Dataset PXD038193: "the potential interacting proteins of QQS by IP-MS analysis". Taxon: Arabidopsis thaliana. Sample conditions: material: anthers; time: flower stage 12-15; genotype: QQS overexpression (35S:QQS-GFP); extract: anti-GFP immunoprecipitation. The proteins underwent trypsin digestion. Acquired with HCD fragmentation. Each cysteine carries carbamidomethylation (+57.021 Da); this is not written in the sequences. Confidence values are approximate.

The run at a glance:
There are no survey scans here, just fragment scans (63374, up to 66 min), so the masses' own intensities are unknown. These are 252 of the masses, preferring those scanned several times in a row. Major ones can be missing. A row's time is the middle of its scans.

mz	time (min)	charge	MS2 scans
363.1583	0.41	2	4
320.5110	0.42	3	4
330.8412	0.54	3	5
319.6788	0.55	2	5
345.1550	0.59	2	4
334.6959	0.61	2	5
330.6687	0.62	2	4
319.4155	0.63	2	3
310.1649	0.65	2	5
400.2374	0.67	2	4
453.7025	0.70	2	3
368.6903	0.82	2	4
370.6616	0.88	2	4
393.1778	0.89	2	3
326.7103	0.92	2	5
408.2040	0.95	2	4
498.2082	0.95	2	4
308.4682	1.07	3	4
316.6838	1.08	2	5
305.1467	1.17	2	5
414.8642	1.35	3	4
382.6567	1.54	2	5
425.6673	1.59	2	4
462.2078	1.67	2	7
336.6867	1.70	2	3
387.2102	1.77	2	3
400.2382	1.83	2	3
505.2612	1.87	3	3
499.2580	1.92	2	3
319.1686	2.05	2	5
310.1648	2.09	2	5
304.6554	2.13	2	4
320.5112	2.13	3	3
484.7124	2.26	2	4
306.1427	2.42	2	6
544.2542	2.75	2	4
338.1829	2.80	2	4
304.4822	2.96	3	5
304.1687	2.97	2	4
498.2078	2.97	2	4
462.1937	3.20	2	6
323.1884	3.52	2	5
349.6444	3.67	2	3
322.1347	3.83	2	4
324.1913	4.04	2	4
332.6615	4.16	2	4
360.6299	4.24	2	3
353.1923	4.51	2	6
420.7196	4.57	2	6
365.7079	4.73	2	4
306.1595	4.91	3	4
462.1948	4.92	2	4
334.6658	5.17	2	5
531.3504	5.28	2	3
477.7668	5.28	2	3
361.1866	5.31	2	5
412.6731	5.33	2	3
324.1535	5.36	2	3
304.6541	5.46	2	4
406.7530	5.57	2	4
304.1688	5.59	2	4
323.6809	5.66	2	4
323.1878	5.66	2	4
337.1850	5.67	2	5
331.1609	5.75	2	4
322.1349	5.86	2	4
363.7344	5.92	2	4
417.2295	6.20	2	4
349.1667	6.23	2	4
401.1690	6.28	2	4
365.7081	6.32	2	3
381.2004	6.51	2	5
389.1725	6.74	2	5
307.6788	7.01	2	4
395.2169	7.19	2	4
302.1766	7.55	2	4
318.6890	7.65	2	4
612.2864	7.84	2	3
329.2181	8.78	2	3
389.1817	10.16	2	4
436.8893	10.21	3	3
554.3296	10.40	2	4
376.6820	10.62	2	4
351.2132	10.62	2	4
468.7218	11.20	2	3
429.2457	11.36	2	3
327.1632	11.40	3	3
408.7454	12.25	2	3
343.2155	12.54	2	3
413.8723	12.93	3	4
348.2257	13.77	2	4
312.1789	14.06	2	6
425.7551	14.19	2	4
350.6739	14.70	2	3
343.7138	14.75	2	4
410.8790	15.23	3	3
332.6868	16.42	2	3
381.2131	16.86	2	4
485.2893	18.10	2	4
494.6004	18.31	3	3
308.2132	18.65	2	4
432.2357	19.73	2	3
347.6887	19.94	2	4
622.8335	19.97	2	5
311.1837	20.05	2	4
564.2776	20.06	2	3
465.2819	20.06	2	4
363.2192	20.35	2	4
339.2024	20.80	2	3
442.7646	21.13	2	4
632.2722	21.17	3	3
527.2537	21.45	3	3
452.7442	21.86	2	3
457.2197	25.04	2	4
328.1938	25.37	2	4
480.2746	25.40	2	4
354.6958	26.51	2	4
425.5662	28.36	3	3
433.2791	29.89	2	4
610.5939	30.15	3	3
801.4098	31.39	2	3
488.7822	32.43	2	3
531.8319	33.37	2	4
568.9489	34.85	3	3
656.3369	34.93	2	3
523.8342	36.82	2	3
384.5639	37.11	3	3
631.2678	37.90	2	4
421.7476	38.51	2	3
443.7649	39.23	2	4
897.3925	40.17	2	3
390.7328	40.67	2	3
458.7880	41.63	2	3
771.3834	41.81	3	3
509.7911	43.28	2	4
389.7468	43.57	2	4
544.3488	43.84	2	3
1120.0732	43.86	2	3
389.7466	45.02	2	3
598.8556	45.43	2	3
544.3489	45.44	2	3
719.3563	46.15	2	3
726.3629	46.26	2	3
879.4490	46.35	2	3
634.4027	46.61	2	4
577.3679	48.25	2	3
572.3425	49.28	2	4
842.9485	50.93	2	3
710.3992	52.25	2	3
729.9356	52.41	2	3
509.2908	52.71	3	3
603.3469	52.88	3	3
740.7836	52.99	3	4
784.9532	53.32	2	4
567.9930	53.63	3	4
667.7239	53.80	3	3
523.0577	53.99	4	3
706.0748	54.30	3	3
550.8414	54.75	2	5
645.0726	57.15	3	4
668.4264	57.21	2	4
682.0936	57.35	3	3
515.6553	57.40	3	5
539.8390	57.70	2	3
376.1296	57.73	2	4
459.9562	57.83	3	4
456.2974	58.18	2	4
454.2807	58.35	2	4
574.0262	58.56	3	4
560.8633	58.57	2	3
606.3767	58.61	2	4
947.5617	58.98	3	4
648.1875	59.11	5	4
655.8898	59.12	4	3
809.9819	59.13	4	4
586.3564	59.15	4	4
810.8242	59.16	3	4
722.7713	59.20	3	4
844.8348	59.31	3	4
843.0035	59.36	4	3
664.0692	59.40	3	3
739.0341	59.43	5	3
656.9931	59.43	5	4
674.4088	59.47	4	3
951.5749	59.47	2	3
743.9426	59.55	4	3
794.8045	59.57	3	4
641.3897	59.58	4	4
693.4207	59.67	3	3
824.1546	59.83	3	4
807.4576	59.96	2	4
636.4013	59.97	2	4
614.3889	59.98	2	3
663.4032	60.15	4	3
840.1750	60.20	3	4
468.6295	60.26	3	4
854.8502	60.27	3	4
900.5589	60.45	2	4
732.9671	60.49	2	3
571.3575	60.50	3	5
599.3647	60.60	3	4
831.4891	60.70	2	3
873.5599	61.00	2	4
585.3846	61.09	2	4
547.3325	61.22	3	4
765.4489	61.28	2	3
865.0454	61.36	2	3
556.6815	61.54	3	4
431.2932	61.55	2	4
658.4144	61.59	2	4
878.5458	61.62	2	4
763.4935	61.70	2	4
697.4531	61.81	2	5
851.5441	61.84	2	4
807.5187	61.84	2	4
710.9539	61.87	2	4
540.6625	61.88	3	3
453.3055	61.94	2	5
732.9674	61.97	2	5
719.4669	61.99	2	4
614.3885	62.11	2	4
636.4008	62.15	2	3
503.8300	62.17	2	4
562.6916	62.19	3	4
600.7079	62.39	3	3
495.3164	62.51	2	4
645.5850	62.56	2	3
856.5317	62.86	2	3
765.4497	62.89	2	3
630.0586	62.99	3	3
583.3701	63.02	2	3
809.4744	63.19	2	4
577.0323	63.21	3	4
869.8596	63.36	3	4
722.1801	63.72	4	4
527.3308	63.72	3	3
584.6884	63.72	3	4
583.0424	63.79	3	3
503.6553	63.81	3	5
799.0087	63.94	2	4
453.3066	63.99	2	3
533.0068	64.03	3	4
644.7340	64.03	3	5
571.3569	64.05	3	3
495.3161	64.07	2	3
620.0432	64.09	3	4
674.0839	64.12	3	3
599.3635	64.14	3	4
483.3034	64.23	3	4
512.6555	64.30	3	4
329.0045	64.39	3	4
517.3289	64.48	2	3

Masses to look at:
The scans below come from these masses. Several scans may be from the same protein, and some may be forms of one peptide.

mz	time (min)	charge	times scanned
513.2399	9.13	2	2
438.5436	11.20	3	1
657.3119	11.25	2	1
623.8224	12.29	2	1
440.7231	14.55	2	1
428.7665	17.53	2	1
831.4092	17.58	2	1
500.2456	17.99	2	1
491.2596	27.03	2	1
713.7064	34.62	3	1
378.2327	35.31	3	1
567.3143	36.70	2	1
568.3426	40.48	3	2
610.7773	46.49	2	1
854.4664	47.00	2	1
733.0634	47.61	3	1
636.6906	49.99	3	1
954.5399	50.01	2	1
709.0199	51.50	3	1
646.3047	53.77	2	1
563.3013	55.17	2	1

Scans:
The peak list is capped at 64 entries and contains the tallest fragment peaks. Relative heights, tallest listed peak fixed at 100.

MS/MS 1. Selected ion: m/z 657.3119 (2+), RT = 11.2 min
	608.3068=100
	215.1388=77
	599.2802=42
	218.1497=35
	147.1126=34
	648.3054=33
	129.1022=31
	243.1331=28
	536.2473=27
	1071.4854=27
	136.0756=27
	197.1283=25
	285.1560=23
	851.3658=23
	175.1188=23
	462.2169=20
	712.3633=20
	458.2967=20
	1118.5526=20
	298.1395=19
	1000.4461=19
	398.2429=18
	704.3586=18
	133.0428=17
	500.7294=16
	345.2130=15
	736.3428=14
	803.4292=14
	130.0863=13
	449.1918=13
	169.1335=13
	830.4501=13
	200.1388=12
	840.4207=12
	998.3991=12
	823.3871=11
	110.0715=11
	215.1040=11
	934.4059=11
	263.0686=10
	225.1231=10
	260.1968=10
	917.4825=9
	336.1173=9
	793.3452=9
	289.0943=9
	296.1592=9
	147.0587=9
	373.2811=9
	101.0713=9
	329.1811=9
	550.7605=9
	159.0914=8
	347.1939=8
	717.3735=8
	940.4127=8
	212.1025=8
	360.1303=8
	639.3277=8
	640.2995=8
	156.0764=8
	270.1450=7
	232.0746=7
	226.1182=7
Possible peptides:
1) ELACQIHDEAK, 0.99
Peak identities:
- 101.07: Q immonium
- 110.07: H immonium
- 129.10: y1-H2O
- 130.09: y1-NH3
- 133.04: C(cam) immonium
- 147.11: y1
- 200.14: y2-H2O
- 215.14: a2
- 218.15: y2
- 225.12: b2-H2O
- 232.07: int AC
- 243.13: b2
- 289.09: int CQ
- 296.16: b3-H2O
- 329.18: y3-H2O
- 347.19: y3
- 360.13: int ACQ
- 462.22: y4
- 500.73: y8^2
- 536.25: y9^2
- 599.28: y5
- 648.31: precursor-H2O^2
- 712.36: y6
- 823.39: y7-NH3
- 840.42: y7
- 1000.45: y8
- 1071.49: y9

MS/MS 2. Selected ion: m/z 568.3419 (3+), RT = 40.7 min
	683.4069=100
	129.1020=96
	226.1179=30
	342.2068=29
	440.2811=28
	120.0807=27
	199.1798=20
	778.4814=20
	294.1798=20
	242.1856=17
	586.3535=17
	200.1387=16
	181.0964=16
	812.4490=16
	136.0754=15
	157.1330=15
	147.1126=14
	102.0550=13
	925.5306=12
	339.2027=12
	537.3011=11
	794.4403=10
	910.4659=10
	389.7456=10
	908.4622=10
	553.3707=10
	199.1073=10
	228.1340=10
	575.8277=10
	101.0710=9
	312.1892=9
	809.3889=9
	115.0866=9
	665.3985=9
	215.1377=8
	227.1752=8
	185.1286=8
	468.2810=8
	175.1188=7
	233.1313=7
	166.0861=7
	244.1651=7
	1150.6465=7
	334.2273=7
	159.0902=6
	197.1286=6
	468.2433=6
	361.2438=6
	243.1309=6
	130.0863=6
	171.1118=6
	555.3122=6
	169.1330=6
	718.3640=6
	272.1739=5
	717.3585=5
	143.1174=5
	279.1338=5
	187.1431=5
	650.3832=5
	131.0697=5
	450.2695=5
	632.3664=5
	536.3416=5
Possible peptides:
1) LKPTLPQIEPPQTLK, 0.99
Peak identities:
- 101.07: Q immonium
- 102.06: E immonium
- 129.10: y1-H2O
- 130.09: y1-NH3
- 147.11: y1
- 242.19: b2
- 294.18: int PTL-H2O
- 312.19: int PTL
- 339.20: int LPQ
- 342.21: y6^2
- 361.24: y3
- 389.75: b7^2
- 440.28: b4
- 468.24: int PQIE
- 536.34: b5-NH3
- 537.30: int PTLPQ
- 553.37: b5
- 575.83: y10^2
- 586.35: y5
- 632.37: y11^2
- 650.38: int PTLPQI
- 665.40: y6-H2O
- 683.41: y6
- 778.48: b7
- 794.44: y7-H2O
- 812.45: y7
- 925.53: y8
- 1150.65: y10

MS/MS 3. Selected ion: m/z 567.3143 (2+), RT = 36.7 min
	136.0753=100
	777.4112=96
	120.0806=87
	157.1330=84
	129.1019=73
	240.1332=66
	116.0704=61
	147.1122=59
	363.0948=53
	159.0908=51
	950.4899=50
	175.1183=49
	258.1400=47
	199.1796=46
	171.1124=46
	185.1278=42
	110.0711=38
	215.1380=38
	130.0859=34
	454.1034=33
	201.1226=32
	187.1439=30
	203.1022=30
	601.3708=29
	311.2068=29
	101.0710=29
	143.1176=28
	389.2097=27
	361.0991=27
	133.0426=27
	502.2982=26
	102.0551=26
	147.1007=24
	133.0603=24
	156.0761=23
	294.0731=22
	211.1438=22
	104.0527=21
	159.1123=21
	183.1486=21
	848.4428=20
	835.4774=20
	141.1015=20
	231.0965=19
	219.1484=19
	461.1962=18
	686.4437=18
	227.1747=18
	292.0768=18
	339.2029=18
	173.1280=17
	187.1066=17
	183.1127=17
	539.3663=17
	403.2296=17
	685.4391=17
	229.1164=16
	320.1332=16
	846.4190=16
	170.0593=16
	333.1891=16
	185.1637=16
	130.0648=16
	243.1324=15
Possible peptides:
1) LGSVPFSELGK, 0.90
Peak identities:
- 102.06: E immonium
- 120.08: F immonium
- 129.10: y1-H2O
- 130.09: y1-NH3
- 143.12: a2
- 147.11: y1
- 171.11: b2
- 187.11: y2-NH3
- 240.13: b3-H2O
- 339.20: b4-H2O
- 389.21: y7^2
- 777.41: y7

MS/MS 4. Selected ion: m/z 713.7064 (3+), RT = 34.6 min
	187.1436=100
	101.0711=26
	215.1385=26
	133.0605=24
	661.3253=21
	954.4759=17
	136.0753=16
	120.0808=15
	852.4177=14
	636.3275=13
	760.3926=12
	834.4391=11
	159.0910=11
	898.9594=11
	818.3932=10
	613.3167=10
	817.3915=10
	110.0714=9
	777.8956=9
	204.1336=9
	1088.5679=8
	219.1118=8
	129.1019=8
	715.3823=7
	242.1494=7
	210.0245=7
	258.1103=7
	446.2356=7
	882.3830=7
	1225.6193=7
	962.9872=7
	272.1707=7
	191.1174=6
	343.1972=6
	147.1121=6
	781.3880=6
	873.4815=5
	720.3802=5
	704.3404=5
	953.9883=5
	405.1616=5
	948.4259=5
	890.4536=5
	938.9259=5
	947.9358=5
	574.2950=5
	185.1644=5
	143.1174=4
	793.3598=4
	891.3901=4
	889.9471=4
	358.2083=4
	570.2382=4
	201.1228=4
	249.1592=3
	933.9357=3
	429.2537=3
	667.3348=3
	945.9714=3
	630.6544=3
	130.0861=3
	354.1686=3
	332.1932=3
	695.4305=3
Possible peptides:
1) TLQELDTIHSQIVSQNQGK, 0.99
Peak identities:
- 101.07: Q immonium
- 110.07: H immonium
- 129.10: y1-H2O
- 130.09: y1-NH3
- 147.11: y1
- 187.14: a2
- 204.13: y2
- 215.14: b2
- 242.15: int LQ
- 258.11: int QE
- 332.19: y3
- 343.20: b3
- 446.24: y4
- 574.30: y5
- 613.32: y11^2
- 661.33: y6
- 720.38: y13^2
- 760.39: y7
- 777.90: y14^2
- 834.44: y15^2
- 873.48: y8
- 889.95: y16-H2O^2
- 890.45: y16-NH3^2
- 898.96: y16^2
- 953.99: y17-H2O^2
- 954.48: y17-NH3^2
- 962.99: y17^2
- 1088.57: y10
- 1225.62: y11

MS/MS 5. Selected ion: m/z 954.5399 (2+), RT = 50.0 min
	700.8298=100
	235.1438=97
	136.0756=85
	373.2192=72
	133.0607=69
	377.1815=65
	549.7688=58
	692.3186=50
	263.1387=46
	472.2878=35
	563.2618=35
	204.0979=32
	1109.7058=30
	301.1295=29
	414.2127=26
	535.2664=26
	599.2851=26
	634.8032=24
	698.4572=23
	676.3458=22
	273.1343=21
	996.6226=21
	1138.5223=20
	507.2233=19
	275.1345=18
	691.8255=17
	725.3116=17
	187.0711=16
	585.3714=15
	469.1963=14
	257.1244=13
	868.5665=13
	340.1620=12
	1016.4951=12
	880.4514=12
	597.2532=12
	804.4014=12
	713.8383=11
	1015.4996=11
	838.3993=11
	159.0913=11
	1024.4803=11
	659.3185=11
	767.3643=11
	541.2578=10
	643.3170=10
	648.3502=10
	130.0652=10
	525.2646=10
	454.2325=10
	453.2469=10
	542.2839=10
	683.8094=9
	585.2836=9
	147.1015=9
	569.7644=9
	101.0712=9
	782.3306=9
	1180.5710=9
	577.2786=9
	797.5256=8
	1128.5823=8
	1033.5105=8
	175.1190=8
Possible peptides:
1) IDQDNNVIQAVIIVPTR, 0.90
Peak identities:
- 101.07: Q immonium
- 175.12: y1
- 373.22: y3
- 472.29: y4
- 585.37: y5
- 698.46: y6
- 782.33: b7-NH3
- 797.53: y7
- 868.57: y8
- 996.62: y9
- 1109.71: y10

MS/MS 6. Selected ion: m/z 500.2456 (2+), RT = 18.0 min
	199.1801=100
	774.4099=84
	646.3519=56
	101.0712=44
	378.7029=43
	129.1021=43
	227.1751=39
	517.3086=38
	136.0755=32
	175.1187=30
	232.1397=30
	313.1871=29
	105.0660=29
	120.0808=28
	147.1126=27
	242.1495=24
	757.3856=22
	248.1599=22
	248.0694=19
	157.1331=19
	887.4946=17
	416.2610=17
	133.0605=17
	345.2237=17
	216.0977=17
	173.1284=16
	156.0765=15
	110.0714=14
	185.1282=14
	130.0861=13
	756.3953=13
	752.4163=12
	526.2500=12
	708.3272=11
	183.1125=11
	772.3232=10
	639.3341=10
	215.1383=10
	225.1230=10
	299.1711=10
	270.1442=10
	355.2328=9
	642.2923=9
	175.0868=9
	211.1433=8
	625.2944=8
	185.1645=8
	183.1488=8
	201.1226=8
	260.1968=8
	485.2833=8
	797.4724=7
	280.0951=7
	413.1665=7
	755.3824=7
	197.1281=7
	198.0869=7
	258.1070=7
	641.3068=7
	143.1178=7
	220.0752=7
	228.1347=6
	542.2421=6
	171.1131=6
Possible peptides:
1) SCLIYDTK, 0.90
Peak identities:
- 129.10: y1-H2O
- 130.09: y1-NH3
- 136.08: Y immonium
- 147.11: y1
- 220.08: a2
- 248.07: b2
- 248.16: y2
- 526.25: y4
- 639.33: y5
- 752.42: y6

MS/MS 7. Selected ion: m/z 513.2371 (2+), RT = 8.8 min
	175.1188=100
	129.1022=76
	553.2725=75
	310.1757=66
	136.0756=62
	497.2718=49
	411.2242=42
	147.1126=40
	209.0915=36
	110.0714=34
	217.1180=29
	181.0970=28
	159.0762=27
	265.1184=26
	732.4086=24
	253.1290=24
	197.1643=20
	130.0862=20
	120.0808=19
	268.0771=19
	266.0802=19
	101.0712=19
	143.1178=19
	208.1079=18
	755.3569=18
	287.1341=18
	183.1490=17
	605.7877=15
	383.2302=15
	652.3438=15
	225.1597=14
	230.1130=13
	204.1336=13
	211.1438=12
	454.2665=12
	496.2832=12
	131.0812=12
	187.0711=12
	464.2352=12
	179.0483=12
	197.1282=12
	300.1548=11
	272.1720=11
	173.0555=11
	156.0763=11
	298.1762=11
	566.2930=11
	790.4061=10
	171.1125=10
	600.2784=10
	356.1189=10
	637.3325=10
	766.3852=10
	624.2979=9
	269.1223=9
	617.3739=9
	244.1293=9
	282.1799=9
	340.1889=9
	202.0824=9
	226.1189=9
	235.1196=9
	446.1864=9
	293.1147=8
Possible peptides:
1) DGSNVGTGYR, 0.99
Peak identities:
- 136.08: Y immonium
- 173.06: b2
- 175.12: y1
- 356.12: b4-H2O
- 553.27: y5
- 652.34: y6
- 766.39: y7

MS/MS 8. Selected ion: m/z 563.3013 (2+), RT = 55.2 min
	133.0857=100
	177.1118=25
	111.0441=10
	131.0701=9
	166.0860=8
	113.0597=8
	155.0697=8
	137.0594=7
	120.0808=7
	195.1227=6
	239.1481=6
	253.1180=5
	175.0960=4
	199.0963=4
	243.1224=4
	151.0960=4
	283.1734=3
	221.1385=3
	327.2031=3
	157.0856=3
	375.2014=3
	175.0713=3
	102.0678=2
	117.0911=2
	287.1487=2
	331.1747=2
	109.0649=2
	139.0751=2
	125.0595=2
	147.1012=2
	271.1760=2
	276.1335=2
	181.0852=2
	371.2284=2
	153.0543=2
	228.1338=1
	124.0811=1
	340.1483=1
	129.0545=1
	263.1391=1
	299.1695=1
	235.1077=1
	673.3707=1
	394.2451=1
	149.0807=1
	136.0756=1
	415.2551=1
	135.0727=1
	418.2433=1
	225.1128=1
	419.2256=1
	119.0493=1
Possible peptides:
1) AGGLFQVISSF, 0.85
Peak identities:
- 120.08: F immonium
- 166.09: y1
- 235.11: y2-H2O
- 253.12: y2
- 271.18: a4
- 299.17: b4
- 340.15: y3
- 673.37: b7

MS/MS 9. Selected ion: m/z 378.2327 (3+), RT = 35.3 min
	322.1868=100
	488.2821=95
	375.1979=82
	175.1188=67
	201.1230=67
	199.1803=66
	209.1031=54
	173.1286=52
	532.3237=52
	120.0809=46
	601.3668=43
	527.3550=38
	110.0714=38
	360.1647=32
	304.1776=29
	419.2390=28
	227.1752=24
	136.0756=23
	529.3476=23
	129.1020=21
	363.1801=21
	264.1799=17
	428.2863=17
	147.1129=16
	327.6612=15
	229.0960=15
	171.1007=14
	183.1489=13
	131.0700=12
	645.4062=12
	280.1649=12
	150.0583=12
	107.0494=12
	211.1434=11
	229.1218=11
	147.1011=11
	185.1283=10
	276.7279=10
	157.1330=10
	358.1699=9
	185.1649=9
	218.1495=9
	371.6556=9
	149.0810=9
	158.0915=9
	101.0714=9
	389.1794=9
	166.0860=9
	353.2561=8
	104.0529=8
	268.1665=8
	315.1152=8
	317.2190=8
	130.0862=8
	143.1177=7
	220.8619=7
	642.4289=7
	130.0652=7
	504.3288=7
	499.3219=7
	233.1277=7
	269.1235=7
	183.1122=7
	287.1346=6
Possible peptides:
1) HAIPILLAER, 0.99
Peak identities:
- 110.07: H immonium
- 157.13: int AI-CO
- 158.09: y1-NH3
- 175.12: y1
- 183.15: int IP-CO
- 185.13: int AI
- 199.18: int IL-CO
- 209.10: b2
- 211.14: int IP
- 227.18: int IL
- 287.13: y2-NH3
- 304.18: b3-H2O
- 322.19: b3
- 358.17: y3-NH3
- 375.20: y3
- 419.24: b4
- 488.28: y4
- 504.33: a5
- 532.32: b5
- 601.37: y5
- 645.41: b6

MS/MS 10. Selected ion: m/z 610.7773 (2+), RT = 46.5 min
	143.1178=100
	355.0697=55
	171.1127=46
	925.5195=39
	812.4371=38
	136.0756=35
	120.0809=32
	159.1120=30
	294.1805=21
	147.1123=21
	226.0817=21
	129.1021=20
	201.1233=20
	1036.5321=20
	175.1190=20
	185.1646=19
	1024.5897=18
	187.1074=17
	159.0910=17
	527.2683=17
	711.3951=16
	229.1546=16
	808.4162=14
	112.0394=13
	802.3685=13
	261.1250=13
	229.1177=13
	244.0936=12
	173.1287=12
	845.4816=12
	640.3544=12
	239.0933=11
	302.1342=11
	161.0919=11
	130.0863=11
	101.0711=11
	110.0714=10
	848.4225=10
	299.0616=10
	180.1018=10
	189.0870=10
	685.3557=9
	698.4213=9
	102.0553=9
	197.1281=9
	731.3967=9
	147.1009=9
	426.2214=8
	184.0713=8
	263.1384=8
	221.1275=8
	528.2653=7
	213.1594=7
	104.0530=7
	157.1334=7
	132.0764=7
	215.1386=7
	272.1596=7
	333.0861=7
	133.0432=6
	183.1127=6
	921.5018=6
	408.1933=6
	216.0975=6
Possible peptides:
1) (ac)-SNEYDYLFK, 0.99
Peak identities:
- 102.06: a1
- 120.08: F immonium
- 129.10: y1-H2O
- 130.09: y1-NH3
- 136.08: Y immonium
- 147.11: y1
- 216.10: a2
- 226.08: b2-H2O
- 244.09: b2
- 294.18: y2
- 685.36: y5
- 848.42: y6
Probable second peptide in the scan: AVTSGDCLVITALTHNR (3+, m/z 609.99): b2 171.11, y1 175.12, b3 272.16, y3 426.22, y4 527.27, y5 640.35, y7 812.44, y8 925.52, y9 1024.59

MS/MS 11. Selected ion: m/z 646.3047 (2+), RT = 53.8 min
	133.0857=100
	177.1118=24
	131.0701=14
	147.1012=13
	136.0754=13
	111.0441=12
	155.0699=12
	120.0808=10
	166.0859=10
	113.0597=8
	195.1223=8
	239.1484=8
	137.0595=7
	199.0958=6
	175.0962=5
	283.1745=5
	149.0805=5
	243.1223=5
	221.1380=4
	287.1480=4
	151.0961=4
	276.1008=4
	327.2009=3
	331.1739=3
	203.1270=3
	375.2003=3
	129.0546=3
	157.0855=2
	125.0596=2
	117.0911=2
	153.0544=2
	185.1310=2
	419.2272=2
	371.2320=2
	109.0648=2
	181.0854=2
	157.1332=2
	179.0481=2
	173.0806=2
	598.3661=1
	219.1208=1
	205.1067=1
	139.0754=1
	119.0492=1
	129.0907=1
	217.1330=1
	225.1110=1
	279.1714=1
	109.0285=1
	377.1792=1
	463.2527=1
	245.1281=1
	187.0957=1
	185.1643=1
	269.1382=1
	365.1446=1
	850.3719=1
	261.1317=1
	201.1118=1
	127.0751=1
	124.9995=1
Possible peptides:
1) LAADFMSNYIF, 0.55
Peak identities:
- 120.08: F immonium
- 136.08: Y immonium
- 157.13: a2
- 166.09: y1
- 185.13: b2
- 279.17: y2
- 850.37: b8

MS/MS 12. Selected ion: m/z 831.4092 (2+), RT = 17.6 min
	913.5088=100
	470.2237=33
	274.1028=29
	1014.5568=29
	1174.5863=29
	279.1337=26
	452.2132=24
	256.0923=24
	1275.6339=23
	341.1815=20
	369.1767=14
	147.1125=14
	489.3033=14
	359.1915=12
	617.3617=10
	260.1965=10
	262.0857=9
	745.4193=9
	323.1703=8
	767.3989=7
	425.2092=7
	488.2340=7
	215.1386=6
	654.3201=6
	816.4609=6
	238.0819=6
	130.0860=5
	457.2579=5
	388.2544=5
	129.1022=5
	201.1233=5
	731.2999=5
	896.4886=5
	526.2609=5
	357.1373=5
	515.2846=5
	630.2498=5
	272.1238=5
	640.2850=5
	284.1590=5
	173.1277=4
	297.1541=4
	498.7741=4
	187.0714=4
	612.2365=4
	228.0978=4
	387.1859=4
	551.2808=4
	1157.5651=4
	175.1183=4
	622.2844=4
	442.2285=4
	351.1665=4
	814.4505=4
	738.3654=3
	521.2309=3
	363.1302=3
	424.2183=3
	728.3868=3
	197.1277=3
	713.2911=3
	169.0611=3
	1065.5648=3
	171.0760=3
Possible peptides:
1) EGSLTCTPAQQTQIK, 0.99
Peak identities:
- 129.10: y1-H2O
- 130.09: y1-NH3
- 147.11: y1
- 169.06: b2-H2O
- 173.13: int SL-CO
- 187.07: b2
- 197.13: int LT-H2O
- 201.12: int SL
- 215.14: int LT
- 256.09: b3-H2O
- 260.20: y2
- 262.09: int TC
- 274.10: b3
- 297.15: int PAQ
- 359.19: a4
- 363.13: int TCT
- 369.18: b4-H2O
- 387.19: b4
- 388.25: y3
- 457.26: y8^2
- 470.22: b5-H2O
- 488.23: b5
- 489.30: y4
- 498.77: y9-H2O^2
- 526.26: int PAQQT
- 617.36: y5
- 630.25: b6-H2O
- 654.32: int PAQQTQ
- 728.39: y6-NH3
- 731.30: b7-H2O
- 745.42: y6
- 816.46: y7
- 896.49: y8-NH3
- 913.51: y8
- 1014.56: y9
- 1157.57: y10-NH3
- 1174.59: y10
- 1275.63: y11

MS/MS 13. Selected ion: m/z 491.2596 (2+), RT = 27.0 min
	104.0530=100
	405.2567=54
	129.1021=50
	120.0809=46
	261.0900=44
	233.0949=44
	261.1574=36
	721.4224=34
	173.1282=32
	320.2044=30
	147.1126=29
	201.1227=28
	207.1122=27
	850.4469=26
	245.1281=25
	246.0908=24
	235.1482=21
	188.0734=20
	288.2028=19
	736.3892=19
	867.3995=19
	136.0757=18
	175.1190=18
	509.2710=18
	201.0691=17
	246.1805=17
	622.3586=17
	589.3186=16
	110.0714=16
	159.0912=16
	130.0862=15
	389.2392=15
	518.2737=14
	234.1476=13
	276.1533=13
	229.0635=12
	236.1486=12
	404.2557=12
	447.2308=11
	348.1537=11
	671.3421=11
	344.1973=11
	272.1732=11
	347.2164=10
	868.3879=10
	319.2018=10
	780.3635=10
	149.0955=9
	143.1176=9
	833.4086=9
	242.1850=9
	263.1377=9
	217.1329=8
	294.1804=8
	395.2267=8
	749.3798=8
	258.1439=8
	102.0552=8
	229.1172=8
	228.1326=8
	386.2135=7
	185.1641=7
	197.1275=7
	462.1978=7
Possible peptides:
1) MEVINTFK, 0.99
Peak identities:
- 102.06: E immonium
- 104.05: M immonium
- 120.08: F immonium
- 129.10: y1-H2O
- 130.09: y1-NH3
- 147.11: y1
- 233.09: a2
- 261.09: b2
- 294.18: y2
- 395.23: y3
- 509.27: y4
- 622.36: y5
- 721.42: y6

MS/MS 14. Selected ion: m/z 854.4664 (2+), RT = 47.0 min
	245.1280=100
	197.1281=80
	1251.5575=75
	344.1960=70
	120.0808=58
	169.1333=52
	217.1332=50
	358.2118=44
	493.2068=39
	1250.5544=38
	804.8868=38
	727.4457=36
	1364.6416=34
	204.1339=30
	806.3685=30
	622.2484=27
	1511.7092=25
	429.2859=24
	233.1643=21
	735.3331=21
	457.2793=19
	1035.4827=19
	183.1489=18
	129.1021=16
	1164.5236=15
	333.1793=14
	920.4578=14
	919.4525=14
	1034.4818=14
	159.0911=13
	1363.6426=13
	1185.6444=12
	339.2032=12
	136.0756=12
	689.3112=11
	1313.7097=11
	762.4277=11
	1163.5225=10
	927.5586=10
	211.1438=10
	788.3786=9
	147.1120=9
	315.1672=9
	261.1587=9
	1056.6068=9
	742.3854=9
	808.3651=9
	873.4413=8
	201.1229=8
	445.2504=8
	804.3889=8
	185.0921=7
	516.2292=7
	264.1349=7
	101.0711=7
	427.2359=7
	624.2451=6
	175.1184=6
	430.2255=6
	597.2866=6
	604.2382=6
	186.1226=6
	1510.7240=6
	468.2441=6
Possible peptides:
1) PSPIQEESIPIALTGR, 0.90
Peak identities:
- 101.07: Q immonium
- 175.12: y1
- 185.09: b2
- 264.13: b3-H2O
- 727.45: y7
- 762.43: y14^2
- 927.56: y9
- 1056.61: y10
- 1185.64: y11
- 1313.71: y12

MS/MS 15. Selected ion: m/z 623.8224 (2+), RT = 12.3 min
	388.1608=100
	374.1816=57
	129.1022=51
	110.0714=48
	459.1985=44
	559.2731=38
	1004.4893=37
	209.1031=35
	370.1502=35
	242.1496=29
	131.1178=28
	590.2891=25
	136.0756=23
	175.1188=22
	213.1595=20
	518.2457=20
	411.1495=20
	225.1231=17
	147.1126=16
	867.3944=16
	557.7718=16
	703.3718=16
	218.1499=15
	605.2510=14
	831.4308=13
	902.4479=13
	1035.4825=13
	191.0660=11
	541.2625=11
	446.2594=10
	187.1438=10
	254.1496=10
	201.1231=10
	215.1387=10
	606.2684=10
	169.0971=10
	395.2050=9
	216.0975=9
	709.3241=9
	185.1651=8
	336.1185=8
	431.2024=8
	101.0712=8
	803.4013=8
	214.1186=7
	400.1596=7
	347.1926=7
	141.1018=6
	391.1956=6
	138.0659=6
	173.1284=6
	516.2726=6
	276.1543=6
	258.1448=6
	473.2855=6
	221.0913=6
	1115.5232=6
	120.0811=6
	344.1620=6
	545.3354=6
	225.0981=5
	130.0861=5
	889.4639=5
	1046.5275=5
Possible peptides:
1) LSSQQIAQSER, 0.90
Peak identities:
- 101.07: Q immonium
- 173.13: a2
- 175.12: y1
- 201.12: b2
- 391.20: y3
- 590.29: y5
- 703.37: y6
- 831.43: y7
- 1046.53: y9

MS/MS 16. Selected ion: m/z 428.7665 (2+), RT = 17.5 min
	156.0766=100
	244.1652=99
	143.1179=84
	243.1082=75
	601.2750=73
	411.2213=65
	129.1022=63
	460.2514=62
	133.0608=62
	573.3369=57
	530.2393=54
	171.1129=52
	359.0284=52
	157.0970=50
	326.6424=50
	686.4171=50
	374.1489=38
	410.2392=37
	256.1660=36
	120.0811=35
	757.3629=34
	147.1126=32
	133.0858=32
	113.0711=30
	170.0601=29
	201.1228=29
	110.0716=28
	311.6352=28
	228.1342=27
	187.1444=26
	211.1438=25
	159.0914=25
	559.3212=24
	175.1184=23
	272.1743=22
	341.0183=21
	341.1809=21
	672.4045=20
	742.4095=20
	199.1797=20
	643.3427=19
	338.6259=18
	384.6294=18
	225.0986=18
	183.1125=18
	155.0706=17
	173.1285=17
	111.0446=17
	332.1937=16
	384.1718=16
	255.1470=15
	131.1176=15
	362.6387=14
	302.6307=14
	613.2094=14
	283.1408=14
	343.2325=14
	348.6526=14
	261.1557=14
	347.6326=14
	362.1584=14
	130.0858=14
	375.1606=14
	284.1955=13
Possible peptides:
1) AVILSPTR, 0.90
Peak identities:
- 143.12: a2
- 171.11: b2
- 175.12: y1
- 284.20: b3
- 460.25: y4
- 573.34: y5
- 686.42: y6

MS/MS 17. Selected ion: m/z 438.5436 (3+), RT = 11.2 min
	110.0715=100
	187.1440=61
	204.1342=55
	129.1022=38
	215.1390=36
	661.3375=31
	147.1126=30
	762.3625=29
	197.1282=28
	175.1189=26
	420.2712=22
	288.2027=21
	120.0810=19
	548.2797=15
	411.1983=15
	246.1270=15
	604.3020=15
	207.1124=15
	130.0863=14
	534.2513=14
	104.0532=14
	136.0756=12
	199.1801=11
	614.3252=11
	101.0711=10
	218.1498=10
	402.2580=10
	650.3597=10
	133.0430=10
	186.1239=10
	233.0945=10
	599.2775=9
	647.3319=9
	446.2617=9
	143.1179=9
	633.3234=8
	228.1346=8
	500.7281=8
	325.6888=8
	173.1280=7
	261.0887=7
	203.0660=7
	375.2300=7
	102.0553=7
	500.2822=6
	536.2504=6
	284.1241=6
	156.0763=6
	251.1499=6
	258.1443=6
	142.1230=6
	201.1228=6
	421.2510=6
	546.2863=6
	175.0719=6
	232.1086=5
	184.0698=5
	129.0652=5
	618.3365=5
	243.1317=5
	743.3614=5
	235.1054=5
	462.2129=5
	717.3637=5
The same neutral mass as scan 1, at another charge and at about the same time. Shared peaks include scan 1's b2, y1, y2, y5, y8^2 and y9^2.
Possible peptides:
1) ELACQIHDEAK, 0.99
Peak identities:
- 101.07: Q immonium
- 102.06: a1
- 110.07: H immonium
- 129.10: y1-H2O
- 130.09: y1-NH3
- 133.04: C(cam) immonium
- 147.11: y1
- 201.12: y2-NH3
- 215.14: a2
- 218.15: y2
- 243.13: b2
- 500.73: y8^2
- 536.25: y9^2
- 599.28: y5

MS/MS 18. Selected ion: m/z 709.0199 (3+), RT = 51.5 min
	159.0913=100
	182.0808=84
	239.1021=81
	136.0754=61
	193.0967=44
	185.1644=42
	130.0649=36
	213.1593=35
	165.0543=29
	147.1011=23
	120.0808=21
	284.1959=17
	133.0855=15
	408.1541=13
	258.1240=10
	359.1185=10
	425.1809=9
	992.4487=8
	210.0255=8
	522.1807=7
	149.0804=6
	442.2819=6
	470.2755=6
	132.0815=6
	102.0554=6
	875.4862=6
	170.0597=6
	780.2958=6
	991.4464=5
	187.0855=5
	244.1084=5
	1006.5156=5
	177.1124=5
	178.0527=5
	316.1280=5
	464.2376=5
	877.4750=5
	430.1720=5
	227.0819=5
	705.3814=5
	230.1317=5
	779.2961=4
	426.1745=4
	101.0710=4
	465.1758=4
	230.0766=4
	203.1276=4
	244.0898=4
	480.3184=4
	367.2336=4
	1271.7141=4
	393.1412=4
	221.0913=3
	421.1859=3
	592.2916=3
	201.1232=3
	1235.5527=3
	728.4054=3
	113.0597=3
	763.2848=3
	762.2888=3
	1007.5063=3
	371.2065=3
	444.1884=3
Possible peptides:
1) WEQVTTQFVETAIQSETK, 0.90
Peak identities:
- 101.07: Q immonium
- 102.06: E immonium
- 120.08: F immonium
- 159.09: W immonium
- 316.13: b2
- 426.17: b3-H2O
- 444.19: b3
- 464.24: y4
- 592.29: y5
- 705.38: y6
- 877.48: y8
- 1006.52: y9

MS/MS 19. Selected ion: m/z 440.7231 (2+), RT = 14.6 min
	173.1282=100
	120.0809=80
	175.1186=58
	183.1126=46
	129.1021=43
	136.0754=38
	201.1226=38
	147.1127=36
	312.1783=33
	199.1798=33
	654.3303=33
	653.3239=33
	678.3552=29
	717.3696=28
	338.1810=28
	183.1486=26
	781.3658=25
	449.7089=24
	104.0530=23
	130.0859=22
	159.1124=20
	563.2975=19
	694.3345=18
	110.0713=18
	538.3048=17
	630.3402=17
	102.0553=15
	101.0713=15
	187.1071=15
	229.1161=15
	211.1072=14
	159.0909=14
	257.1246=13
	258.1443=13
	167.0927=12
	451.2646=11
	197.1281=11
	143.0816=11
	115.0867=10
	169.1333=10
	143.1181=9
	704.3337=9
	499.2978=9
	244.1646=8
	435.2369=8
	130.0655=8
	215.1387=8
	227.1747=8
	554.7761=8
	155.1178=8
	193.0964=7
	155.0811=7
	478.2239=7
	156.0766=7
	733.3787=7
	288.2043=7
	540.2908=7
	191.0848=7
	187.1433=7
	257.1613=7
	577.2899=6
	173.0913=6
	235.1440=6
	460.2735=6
Possible peptides:
1) VSMQM(ox)IR, 0.99
Peak identities:
- 101.07: Q immonium
- 104.05: M immonium
- 159.11: a2
- 175.12: y1
- 187.11: b2
- 288.20: y2
- 435.24: y3
- 499.30: y4-CH4SO
- 563.30: y4
- 630.34: y5-CH4SO
- 694.33: y5
- 717.37: y6-CH4SO
- 781.37: y6

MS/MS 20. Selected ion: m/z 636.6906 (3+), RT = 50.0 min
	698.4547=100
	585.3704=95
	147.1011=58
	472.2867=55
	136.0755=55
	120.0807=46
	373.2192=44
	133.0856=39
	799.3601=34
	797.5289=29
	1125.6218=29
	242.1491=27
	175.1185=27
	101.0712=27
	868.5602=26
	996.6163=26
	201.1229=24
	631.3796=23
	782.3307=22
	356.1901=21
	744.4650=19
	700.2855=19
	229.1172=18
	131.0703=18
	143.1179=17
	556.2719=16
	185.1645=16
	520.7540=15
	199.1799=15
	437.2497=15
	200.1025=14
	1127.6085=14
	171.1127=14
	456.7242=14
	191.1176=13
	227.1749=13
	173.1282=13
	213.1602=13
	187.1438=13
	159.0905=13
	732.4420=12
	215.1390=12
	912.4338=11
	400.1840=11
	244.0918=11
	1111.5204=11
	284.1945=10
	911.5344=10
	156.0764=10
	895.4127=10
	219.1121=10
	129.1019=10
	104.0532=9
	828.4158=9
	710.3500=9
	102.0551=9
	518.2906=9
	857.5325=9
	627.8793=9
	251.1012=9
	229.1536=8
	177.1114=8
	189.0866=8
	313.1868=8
The same neutral mass as scan 5, in a different charge state and at about the same time. Recurring here: scan 5's y1, y3, y4, y5, y6, y7, y8 and y9.
Possible peptides:
1) IDQDNNVIQAVIIVPTR, 0.99
Peak identities:
- 101.07: Q immonium
- 143.12: int AV-CO
- 171.11: int AV
- 175.12: y1
- 185.16: int VI-CO
- 199.18: int II-CO
- 200.10: int QA
- 201.12: a2
- 213.16: int VI
- 227.17: int II
- 229.12: b2
- 242.15: int IQ
- 244.09: int DQ
- 284.19: int AVI
- 313.19: int IQA
- 356.19: y3-NH3
- 373.22: y3
- 472.29: y4
- 585.37: y5
- 698.45: y6
- 700.29: b6
- 782.33: b7-NH3
- 797.53: y7
- 799.36: b7
- 868.56: y8
- 895.41: b8-NH3
- 912.43: b8
- 996.62: y9
- 1111.52: b10

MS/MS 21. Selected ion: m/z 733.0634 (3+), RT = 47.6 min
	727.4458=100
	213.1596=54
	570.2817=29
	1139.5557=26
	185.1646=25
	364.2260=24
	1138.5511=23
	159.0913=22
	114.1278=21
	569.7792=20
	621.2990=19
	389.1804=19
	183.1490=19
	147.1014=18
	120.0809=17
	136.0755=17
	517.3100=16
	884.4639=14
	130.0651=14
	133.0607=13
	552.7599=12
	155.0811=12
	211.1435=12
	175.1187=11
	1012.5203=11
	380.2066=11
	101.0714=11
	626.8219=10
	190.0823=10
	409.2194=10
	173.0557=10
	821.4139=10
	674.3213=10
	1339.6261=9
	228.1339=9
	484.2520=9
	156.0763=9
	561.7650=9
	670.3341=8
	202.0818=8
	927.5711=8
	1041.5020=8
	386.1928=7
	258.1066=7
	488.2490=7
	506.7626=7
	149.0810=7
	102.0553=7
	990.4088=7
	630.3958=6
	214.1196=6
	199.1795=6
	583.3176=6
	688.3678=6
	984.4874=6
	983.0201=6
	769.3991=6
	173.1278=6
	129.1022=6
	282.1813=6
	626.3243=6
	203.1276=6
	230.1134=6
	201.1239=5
Relative to scan 14, the neutral mass is about 489.25 Da heavier. The peaks in common include that scan's y1, y7 and y9.
Possible peptides:
1) GFERPSPIQEESIPIALTGR, 0.90
Peak identities:
- 101.07: Q immonium
- 102.06: E immonium
- 120.08: F immonium
- 175.12: y1
- 282.18: int PIA
- 364.23: y7^2
- 386.19: b7^2
- 506.76: b9^2
- 517.31: y5
- 630.40: y6
- 674.32: b6
- 727.45: y7
- 884.46: b8
- 927.57: y9
- 1012.52: b9
- 1339.63: b12-H2O

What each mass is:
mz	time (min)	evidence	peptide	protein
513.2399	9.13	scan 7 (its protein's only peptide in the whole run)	DGSNVGTGYR	hypothetical protein (A0A7G2E6S2) (rests on one peptide)
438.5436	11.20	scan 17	ELACQIHDEAK	RH11
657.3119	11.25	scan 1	ELACQIHDEAK	RH11
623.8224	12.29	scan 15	LSSQQIAQSER	RST1
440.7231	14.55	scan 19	VSMQM(ox)IR	RH11 (or a close relative)
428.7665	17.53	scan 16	AVILSPTR	RH11 (or a close relative)
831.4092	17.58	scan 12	EGSLTCTPAQQTQIK	DUF1216 domain-containing protein (A0A654FBM6)
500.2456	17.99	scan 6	SCLIYDTK	At3g15810
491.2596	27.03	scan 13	MEVINTFK	DUF1216 domain-containing protein (A0A654FBM6)
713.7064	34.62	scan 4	TLQELDTIHSQIVSQNQGK	DUF1216 domain-containing protein (A0A654FBM6)
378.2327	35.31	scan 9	HAIPILLAER	RH11
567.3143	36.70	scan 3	LGSVPFSELGK	RST1
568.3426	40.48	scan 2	LKPTLPQIEPPQTLK	DUF1216 domain-containing protein (A0A654FBM6)
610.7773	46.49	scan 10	(ac)-SNEYDYLFK	RABD1
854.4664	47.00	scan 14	PSPIQEESIPIALTGR	RH8
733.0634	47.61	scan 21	GFERPSPIQEESIPIALTGR	RH8
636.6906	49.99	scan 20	IDQDNNVIQAVIIVPTR	RH8
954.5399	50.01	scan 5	IDQDNNVIQAVIIVPTR	RH8
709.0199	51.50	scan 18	WEQVTTQFVETAIQSETK	DUF1216 domain-containing protein (A0A654FBM6)
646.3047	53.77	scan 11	LAADFMSNYIF (uncertain)	RH11, if the peptide is right
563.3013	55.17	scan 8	AGGLFQVISSF	DUF1216 domain-containing protein (A0A654FBM6)

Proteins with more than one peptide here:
- Scans 1, 9, 16, 17 and 19: 4 peptides of DEAD-box ATP-dependent RNA helicase 11 (RH11, Q8LA13). These scans cover residues 180-189, 232-250 and 299-305 of its 612 residues. 2 of the peptides could also come from a close relative. Scan 11 may belong here too.
- Scans 2, 4, 8, 12, 13 and 18: 6 peptides of DUF1216 domain-containing protein (At3g28810, A0A654FBM6). These scans cover residues 29-43, 103-113, 127-134, 362-380, 382-396 and 402-419 of its 434 residues.
- Scans 3 and 15: 2 peptides of Protein RST1 (RST1, Q7XZF5). These scans cover residues 1661-1671 and 1796-1806 of its 1841 residues.
- Scans 5, 14, 20 and 21: 3 peptides of DEAD-box ATP-dependent RNA helicase 8 (RH8, Q8RXK6). These scans cover residues 150-169 and 193-209 of its 505 residues.